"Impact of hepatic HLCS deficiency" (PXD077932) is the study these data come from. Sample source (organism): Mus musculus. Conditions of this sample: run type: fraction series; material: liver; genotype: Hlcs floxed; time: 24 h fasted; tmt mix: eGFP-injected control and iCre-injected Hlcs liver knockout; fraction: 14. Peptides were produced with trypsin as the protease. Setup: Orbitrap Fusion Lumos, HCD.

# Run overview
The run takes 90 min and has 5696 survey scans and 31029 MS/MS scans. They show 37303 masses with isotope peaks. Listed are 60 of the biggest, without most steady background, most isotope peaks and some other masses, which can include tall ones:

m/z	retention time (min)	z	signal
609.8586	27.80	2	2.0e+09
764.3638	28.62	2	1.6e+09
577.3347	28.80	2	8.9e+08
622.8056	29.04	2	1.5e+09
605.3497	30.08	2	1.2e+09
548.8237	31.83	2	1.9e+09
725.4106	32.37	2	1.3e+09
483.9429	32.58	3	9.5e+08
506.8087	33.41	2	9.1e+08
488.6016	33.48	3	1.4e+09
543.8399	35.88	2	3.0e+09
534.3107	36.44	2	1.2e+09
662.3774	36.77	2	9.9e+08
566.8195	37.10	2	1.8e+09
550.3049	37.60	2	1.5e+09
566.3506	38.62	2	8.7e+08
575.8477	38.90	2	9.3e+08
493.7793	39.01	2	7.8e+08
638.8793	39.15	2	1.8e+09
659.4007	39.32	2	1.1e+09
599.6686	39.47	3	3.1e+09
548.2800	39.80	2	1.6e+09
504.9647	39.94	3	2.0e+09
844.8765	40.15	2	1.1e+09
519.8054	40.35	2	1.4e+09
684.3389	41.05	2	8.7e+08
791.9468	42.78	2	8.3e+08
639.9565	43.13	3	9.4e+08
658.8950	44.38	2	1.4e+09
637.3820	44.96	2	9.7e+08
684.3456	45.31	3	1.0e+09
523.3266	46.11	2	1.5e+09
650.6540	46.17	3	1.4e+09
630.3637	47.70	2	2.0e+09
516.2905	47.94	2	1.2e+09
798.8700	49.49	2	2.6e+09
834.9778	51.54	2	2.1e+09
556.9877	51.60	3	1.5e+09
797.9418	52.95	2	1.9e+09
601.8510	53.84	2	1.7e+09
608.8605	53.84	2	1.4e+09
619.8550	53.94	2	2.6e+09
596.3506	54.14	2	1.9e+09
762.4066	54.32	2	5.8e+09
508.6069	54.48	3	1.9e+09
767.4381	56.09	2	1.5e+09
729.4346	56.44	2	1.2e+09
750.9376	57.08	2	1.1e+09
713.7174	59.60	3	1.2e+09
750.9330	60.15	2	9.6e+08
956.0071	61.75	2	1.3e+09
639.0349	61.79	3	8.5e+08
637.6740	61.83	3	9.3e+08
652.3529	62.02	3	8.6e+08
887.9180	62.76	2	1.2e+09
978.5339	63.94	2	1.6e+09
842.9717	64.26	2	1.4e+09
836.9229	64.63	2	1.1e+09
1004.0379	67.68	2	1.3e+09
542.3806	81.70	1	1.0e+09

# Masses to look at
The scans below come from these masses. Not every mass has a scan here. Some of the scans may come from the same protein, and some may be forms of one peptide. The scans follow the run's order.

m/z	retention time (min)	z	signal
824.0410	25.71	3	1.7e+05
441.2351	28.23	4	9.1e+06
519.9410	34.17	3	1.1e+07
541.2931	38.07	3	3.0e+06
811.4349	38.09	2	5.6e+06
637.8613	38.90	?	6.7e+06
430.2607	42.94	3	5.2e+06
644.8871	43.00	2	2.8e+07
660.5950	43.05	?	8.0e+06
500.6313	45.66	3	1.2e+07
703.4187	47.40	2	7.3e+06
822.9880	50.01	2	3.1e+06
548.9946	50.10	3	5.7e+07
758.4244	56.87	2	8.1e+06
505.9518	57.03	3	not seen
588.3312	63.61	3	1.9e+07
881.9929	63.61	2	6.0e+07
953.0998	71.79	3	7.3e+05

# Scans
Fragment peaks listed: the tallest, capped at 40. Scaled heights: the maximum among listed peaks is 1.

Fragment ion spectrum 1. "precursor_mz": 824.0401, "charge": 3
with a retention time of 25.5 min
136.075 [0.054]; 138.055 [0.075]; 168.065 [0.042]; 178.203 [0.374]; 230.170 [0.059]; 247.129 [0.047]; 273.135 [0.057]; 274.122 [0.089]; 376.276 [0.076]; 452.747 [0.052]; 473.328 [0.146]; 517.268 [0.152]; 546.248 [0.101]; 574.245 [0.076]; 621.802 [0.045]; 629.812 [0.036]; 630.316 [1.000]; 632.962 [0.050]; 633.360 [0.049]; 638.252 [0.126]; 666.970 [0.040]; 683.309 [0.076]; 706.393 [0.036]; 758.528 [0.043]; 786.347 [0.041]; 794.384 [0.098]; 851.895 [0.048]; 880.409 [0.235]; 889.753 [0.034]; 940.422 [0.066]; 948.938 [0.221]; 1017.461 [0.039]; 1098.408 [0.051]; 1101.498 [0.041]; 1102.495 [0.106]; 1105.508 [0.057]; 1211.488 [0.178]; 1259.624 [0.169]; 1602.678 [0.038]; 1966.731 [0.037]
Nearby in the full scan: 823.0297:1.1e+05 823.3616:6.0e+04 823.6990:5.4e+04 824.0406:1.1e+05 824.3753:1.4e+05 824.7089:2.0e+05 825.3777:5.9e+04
Labelled peaks:
y8++	630.316
y13++	880.409
y14++	948.938
b10	1211.488
y8	1259.624
y6++	517.268
y2	473.328
a4	546.248
y11++	794.384
b2	274.122
b4	574.245
y1	376.276
y14-NH3++	940.422
whole tag	230.170
immonium Y	136.075
y5++	452.747
y3	633.360
y12++	851.895
y8-NH3++	621.802
y17+++	786.347
y15++	1017.461
Potential peptides:
1. IC[Carbamidomethyl]YHHGDNVDPEERDC[Carbamidomethyl]PK[TMT6plex]: 0.99
Protein: Peroxisomal sarcosine oxidase (Pipox, Q9D826)

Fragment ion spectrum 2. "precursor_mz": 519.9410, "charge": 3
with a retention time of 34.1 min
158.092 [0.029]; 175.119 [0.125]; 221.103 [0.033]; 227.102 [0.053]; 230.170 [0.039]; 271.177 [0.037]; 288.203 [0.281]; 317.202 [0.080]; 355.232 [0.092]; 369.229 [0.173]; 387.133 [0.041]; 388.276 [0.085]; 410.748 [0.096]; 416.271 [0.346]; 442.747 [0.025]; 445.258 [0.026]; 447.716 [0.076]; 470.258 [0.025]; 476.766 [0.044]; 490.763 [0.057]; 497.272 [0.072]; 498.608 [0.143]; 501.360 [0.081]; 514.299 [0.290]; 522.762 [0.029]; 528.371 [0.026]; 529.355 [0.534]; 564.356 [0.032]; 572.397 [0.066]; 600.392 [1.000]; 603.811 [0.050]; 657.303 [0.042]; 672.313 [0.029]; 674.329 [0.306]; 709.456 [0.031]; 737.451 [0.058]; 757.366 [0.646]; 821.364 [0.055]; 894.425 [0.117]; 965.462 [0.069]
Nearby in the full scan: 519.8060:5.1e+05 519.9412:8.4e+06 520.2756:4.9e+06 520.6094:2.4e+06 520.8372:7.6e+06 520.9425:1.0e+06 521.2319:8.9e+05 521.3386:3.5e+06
Labelled peaks:
b4	600.392
y6-CH4SO	757.366
b3	529.355
b2	416.271
y5	674.329
y4	514.299
y2	288.203
b5++	369.229
precursor-CH4SO+++	498.608
y1	175.119
y7-CH4SO	894.425
a2	388.276
a3	501.360
b1	317.202
y4-NH3	497.272
y8-CH4SO	965.462
a4	572.397
b5	737.451
y6	821.364
int. PE	227.102
y5-NH3	657.303
int. C[Carbamidomethyl]PE	387.133
whole tag	230.170
y2-NH3	271.177
a5	709.456
b7++	522.762
y1-NH3	158.092
b6++	442.747
Potential peptides:
1. [TMT6plex]-SVIAHM[Oxidation]C[Carbamidomethyl]PEIR: 0.99
Protein: UDP-glucose 6-dehydrogenase (Ugdh, O70475)

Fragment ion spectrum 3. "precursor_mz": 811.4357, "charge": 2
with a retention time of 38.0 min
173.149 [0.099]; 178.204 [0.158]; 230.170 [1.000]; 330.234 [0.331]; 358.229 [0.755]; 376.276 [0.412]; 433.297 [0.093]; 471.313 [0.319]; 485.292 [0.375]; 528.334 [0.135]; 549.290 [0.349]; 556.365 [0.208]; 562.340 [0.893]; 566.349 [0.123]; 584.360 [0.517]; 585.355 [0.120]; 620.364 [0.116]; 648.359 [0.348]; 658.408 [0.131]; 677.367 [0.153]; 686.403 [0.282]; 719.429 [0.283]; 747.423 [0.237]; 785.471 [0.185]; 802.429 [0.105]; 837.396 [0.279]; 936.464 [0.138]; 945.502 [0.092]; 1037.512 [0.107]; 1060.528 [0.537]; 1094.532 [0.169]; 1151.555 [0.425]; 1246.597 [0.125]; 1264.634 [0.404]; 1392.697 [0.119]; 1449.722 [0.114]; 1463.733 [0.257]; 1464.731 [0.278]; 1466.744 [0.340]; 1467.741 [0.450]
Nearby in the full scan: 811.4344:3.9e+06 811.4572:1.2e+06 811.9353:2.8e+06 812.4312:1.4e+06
Labelled peaks:
whole tag	230.170
y3	562.340
b1	358.229
b8	1060.528
y9	1151.555
y1	376.276
y10	1264.634
a1	330.234
b2	471.313
b5	686.403
y5	837.396
b6	785.471
y8	1094.532
y4	677.367
y6	936.464
b3	528.334
a5	658.408
b10	1246.597
b4	585.355
y7	1037.512
precursor-H2O++	802.429
b7	945.502
Potential peptides:
1. [TMT6plex]-QLGGTVC[Carbamidomethyl]DGEK[TMT6plex]: 0.99
Protein: Peroxisomal sarcosine oxidase (Pipox, Q9D826)

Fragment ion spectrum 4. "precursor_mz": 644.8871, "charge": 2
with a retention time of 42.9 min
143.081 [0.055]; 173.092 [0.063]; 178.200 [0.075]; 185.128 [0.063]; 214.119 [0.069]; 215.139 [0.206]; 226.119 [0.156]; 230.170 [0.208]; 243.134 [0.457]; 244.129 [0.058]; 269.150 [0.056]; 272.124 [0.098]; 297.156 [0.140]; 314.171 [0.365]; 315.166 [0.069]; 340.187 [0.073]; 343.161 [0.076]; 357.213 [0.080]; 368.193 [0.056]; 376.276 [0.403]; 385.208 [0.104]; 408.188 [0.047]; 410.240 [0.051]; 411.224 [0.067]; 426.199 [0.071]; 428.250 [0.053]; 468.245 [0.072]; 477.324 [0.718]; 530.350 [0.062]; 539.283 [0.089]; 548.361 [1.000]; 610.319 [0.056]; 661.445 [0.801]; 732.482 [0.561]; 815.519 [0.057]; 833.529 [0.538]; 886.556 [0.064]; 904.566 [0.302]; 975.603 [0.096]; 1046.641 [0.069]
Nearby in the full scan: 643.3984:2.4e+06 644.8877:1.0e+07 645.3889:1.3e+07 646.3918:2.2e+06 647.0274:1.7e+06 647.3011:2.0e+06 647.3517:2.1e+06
Labelled peaks:
y3	548.361
y4	661.445
y2	477.324
y5	732.482
y6	833.529
b2	243.134
y1	376.276
b3	314.171
y7	904.566
whole tag	230.170
a2	215.139
int. AAT-H2O	226.119
b4	385.208
int. EAA	272.124
y8	975.603
b6-H2O	539.283
a4	357.213
int. EAAA	343.161
int. AAAT	315.166
y9	1046.641
int. AAA	214.119
y7-H2O	886.556
int. AL	185.128
int. AT	173.092
y3-H2O	530.350
int. AAT	244.129
y6-H2O	815.519
b7-H2O	610.319
int. AA	143.081
Potential peptides:
1. LEAAATALATK[TMT6plex]: 0.99
Protein: Large ribosomal subunit protein uL4 (Rpl4, Q9D8E6)

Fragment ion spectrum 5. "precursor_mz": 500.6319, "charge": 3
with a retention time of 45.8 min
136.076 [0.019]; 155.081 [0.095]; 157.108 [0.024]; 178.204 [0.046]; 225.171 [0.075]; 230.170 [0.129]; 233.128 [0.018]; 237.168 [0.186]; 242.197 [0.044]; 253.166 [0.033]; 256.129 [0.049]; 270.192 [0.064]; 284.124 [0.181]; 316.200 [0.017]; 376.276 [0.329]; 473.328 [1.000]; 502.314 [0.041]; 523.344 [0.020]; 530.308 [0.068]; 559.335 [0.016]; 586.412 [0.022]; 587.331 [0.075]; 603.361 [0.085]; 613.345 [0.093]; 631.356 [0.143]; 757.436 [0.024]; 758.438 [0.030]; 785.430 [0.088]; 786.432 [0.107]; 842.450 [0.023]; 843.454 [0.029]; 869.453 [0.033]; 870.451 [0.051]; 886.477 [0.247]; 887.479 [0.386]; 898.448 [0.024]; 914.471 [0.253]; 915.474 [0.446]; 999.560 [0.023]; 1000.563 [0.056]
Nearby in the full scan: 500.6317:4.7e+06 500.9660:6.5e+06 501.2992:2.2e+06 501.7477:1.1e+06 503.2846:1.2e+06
Labelled peaks:
y2	473.328
y1	376.276
b8	914.471
a8	886.477
y2++	237.168
int. PGE	284.124
b5	631.356
whole tag	230.170
int. PG	155.081
b5-H2O	613.345
b7	785.430
a5	603.361
b4	530.308
b2	270.192
int. TPG	256.129
a2	242.197
a4	502.314
b2-NH3	253.166
a7	757.436
y3	586.412
immonium Y	136.076
Potential peptides:
1. RIPYTPGEIPK[TMT6plex]: 0.99
Protein: UDP-glucose 6-dehydrogenase (Ugdh, O70475)

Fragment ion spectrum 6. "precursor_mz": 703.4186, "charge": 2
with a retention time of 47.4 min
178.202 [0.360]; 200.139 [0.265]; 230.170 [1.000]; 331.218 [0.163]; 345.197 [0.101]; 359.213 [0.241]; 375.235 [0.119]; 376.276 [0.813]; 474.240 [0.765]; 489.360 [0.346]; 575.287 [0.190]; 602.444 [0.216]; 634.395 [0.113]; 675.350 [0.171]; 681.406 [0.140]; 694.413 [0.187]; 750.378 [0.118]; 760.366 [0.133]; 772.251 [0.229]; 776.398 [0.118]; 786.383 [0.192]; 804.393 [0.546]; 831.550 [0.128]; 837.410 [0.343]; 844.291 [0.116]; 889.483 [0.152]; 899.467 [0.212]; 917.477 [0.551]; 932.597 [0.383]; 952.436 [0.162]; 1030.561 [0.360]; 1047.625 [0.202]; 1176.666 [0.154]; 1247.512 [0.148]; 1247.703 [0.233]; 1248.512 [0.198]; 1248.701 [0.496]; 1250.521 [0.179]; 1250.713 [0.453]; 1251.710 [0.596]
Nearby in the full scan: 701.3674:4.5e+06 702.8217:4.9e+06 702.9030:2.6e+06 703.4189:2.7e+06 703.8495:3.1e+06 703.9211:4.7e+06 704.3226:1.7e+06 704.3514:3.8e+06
Labelled peaks:
whole tag	230.170
y1	376.276
b2	474.240
b6	917.477
b5	804.393
y6	932.597
b7	1030.561
y2	489.360
b1	359.213
y3	602.444
b6-H2O	899.467
y7	1047.625
b5-H2O	786.383
b3	575.287
precursor-H2O++	694.413
a1	331.218
a6	889.483
y5	831.550
a5	776.398
Potential peptides:
1. [TMT6plex]-EDTQTLLK[TMT6plex]: 0.99
Protein: Eukaryotic translation elongation factor 1 epsilon-1 (Eef1e1, Q9D1M4)

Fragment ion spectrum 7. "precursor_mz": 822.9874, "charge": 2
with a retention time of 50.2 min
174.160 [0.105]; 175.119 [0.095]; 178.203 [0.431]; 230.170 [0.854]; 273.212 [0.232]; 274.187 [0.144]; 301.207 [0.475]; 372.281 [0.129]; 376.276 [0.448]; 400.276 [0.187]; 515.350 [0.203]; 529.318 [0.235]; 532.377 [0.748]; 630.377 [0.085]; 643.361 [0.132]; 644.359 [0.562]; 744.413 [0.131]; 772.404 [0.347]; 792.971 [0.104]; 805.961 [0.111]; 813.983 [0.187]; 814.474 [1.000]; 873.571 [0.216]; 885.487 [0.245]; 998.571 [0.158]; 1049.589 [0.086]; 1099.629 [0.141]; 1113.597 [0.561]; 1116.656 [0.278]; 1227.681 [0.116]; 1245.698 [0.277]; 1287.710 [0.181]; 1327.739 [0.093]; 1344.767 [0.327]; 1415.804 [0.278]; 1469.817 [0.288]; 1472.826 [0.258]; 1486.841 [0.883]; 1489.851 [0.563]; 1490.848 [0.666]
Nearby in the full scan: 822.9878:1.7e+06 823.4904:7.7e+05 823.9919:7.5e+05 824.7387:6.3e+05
Labelled peaks:
precursor-NH3++	814.474
whole tag	230.170
y2	532.377
b8	1113.597
b1	301.207
y1	376.276
b5	772.404
y9	1344.767
y7	1116.656
y8	1245.698
b6	885.487
b3	529.318
a1	273.212
y5	873.571
y2-NH3	515.350
b2	400.276
precursor-H2O++	813.983
b7	998.571
y7-NH3	1099.629
b4	643.361
a5	744.413
a2	372.281
y8-H2O	1227.681
y9-NH3	1327.739
y3-NH3	630.377
Potential peptides:
1. [TMT6plex]-AVENELLDRK[TMT6plex]: 0.99
Protein: Glutathione synthetase (Gss, P51855)

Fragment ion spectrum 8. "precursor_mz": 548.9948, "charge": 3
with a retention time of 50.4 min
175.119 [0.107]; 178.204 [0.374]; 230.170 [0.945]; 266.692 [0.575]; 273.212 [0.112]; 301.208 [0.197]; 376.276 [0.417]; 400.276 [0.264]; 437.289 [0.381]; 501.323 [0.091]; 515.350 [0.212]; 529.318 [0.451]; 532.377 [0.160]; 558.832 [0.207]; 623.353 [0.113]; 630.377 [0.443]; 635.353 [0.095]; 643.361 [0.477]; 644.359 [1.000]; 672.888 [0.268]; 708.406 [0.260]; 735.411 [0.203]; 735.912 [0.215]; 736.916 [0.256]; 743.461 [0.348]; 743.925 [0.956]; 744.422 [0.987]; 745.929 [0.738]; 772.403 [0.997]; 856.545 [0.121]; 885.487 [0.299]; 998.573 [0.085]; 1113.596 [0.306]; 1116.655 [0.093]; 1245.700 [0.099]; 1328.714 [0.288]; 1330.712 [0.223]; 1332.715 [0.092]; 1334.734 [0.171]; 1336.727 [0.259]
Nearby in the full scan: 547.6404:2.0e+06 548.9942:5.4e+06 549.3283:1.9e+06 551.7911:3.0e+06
Same neutral mass as scan 7, at another charge and at about the same time. Shared peaks include scan 7's b5, b6, b7, b8, y1, y2, y7 and y8.
Labelled peaks:
b5	772.403
whole tag	230.170
y2++	266.692
b4	643.361
b3	529.318
y3-NH3	630.377
y1	376.276
y5++	437.289
y4-NH3	743.461
b8	1113.596
b6	885.487
y9++	672.888
b2	400.276
y2-NH3	515.350
y7++	558.832
b1	301.208
y2	532.377
y5-NH3	856.545
y8++	623.353
a1	273.212
y8	1245.700
b9++	635.353
y7	1116.655
a3	501.323
b7	998.573
Potential peptides:
1. [TMT6plex]-AVENELLDRK[TMT6plex]: 0.99
Protein: Glutathione synthetase (Gss, P51855)

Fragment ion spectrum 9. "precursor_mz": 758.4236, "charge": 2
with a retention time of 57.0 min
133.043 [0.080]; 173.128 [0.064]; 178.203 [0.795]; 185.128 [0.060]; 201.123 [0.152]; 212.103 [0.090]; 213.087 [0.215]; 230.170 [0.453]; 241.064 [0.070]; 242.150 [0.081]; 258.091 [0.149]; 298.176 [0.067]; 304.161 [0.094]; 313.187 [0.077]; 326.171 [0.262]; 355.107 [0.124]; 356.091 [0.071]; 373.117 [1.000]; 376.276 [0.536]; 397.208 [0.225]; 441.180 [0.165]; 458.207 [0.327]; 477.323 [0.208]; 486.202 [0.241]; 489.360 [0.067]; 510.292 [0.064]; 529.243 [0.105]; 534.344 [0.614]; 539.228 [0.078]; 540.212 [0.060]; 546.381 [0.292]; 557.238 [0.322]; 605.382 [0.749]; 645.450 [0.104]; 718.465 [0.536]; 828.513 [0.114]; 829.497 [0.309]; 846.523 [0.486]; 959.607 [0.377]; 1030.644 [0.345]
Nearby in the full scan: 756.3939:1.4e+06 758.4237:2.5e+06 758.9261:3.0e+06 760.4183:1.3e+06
Labelled peaks:
b3	373.117
y4	605.382
y3	534.344
y5	718.465
y1	376.276
y6	846.523
whole tag	230.170
y7	959.607
y8	1030.644
a4	458.207
b5	557.238
y6-NH3	829.497
int. PDI	326.171
b4	486.202
int. PDIA	397.208
int. PD	213.087
y2	477.323
b2	258.091
b3-H2O	355.107
y6-H2O	828.513
a5	529.243
int. IQ	242.150
a1	133.043
b5-H2O	539.228
int. AIQ	313.187
int. PDIAI	510.292
int. IA	185.128
Potential peptides:
1. C[Carbamidomethyl]PDIAIQLAGTK[TMT6plex]: 0.99
Protein: Glutathione synthetase (Gss, P51855)

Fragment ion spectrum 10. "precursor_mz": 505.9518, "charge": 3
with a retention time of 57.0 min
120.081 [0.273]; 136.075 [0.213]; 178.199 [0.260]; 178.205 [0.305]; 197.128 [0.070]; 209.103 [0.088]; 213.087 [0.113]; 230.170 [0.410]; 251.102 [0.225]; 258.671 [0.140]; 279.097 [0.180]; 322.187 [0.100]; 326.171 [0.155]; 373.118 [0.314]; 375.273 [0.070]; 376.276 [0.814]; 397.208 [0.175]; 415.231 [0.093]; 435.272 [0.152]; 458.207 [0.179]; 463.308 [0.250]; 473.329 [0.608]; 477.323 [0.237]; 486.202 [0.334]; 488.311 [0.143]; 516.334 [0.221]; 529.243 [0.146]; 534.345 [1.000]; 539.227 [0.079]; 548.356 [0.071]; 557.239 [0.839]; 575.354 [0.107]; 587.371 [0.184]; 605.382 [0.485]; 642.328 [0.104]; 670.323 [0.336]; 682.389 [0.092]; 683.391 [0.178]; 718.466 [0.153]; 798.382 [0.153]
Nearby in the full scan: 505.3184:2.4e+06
The same neutral mass as scan 9, at another charge and at about the same time. The peaks in common include that scan's b3, b4, b5, y1, y2, y3, y4 and y5.
Labelled peaks:
y3	534.345
b5	557.239
y1	376.276
y4	605.382
whole tag	230.170
b6	670.323
b4	486.202
b3	373.118
y2	477.323
y3-H2O	516.334
y4-H2O	587.371
a4	458.207
int. PDIA	397.208
int. PDI	326.171
b7	798.382
y5	718.466
a5	529.243
y3-H2O++	258.671
int. PD	213.087
a6	642.328
b5-H2O	539.227
Potential peptides:
1. C[Carbamidomethyl]PDIAIQLAGTK[TMT6plex]: 0.99
Protein: Glutathione synthetase (Gss, P51855)

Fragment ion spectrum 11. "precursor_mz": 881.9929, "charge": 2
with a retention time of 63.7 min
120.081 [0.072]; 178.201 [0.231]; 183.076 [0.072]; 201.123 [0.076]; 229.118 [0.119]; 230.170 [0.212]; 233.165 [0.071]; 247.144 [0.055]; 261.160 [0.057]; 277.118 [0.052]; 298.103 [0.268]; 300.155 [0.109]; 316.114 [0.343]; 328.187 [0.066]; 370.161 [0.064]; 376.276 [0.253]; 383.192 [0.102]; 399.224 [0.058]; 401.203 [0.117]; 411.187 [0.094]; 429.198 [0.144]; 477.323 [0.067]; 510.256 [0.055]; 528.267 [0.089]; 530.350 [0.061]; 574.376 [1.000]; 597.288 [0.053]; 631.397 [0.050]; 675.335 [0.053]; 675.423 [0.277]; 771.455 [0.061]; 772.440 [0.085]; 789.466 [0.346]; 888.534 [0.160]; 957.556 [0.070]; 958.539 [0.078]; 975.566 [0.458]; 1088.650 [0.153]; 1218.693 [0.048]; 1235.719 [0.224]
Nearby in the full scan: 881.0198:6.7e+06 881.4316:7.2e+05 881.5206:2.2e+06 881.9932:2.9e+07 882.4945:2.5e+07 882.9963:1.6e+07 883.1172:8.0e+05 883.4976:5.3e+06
Labelled peaks:
y3	574.376
y7	975.566
y5	789.466
b3	316.114
y4	675.423
b3-H2O	298.103
y1	376.276
y9	1235.719
whole tag	230.170
y6	888.534
y8	1088.650
b4	429.198
int. DL	229.118
a4	401.203
int. ADL	300.155
b4-H2O	411.187
b5	528.267
y5-NH3	772.440
y7-NH3	958.539
int. IS	201.123
b2-H2O	183.076
immonium F	120.081
int. FI-CO	233.165
y7-H2O	957.556
y2	477.323
int. DLV	328.187
y5-H2O	771.455
int. ADLV	399.224
int. FI	261.160
b5-H2O	510.256
int. VF	247.144
b6	675.335
y9-NH3	1218.693
Potential peptides:
1. EADLVFISVNTPTK[TMT6plex]: 0.99
Protein: UDP-glucose 6-dehydrogenase (Ugdh, O70475)

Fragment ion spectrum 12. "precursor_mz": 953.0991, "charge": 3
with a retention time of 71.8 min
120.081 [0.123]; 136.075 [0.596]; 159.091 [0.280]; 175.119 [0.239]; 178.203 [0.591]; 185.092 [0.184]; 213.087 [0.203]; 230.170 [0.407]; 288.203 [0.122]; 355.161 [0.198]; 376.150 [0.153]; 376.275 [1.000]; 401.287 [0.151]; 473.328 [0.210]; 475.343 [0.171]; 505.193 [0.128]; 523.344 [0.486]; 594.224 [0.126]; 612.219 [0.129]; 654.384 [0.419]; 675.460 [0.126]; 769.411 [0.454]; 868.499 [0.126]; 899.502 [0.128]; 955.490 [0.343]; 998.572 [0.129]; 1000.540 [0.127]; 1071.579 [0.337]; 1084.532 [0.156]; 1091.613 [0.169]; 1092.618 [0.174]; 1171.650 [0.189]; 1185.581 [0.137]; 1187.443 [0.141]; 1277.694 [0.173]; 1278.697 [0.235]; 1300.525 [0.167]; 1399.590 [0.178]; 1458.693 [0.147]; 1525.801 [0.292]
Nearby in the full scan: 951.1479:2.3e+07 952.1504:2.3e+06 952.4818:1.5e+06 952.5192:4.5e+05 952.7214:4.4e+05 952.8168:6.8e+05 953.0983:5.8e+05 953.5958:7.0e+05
Labelled peaks:
y1	376.275
immonium Y	136.075
y2	523.344
y4	769.411
y3	654.384
whole tag	230.170
y5	955.490
immonium W	159.091
b2	213.087
a2	185.092
b13	1399.590
b12	1300.525
y6	1084.532
b3	376.150
y9	1458.693
b11	1187.443
y7	1185.581
b4	505.193
b11++	594.224
immonium F	120.081
Potential peptides:
1. DPYEAC[Carbamidomethyl]DGAHALVIC[Carbamidomethyl]TEWDMFK[TMT6plex]: 0.99
Protein: UDP-glucose 6-dehydrogenase (Ugdh, O70475)

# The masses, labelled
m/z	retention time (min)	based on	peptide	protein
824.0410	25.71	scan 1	IC[Carbamidomethyl]YHHGDNVDPEERDC[Carbamidomethyl]PK[TMT6plex]	Pipox
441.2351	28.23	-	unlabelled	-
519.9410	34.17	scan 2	[TMT6plex]-SVIAHM[Oxidation]C[Carbamidomethyl]PEIR	Ugdh
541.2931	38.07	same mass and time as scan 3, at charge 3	[TMT6plex]-QLGGTVC[Carbamidomethyl]DGEK[TMT6plex]	Pipox
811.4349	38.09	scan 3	[TMT6plex]-QLGGTVC[Carbamidomethyl]DGEK[TMT6plex]	Pipox
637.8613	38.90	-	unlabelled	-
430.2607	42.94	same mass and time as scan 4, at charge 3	LEAAATALATK[TMT6plex]	Rpl4
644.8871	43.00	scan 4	LEAAATALATK[TMT6plex]	Rpl4
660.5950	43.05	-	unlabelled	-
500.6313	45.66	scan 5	RIPYTPGEIPK[TMT6plex]	Ugdh
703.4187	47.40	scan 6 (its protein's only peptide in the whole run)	[TMT6plex]-EDTQTLLK[TMT6plex]	Eef1e1 (rests on one peptide)
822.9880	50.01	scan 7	[TMT6plex]-AVENELLDRK[TMT6plex]	Gss
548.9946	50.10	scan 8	[TMT6plex]-AVENELLDRK[TMT6plex]	Gss
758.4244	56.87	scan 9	C[Carbamidomethyl]PDIAIQLAGTK[TMT6plex]	Gss
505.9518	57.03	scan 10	C[Carbamidomethyl]PDIAIQLAGTK[TMT6plex]	Gss
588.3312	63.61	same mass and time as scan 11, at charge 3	EADLVFISVNTPTK[TMT6plex]	Ugdh
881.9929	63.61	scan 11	EADLVFISVNTPTK[TMT6plex]	Ugdh
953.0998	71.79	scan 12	DPYEAC[Carbamidomethyl]DGAHALVIC[Carbamidomethyl]TEWDMFK[TMT6plex]	Ugdh

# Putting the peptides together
- Scans 1 and 3: 2 peptides of Peroxisomal sarcosine oxidase (Pipox, Q9D826). These scans cover residues 164-174 and 270-287 of its 390 residues.
- Scans 2, 5, 11 and 12: 4 peptides of UDP-glucose 6-dehydrogenase (Ugdh, O70475). These scans cover residues 21-31, 81-94, 400-421 and 470-480 of its 493 residues.
- Scans 7, 8, 9 and 10: 2 peptides of Glutathione synthetase (Gss, P51855). These scans cover residues 222-231 and 294-305 of its 474 residues.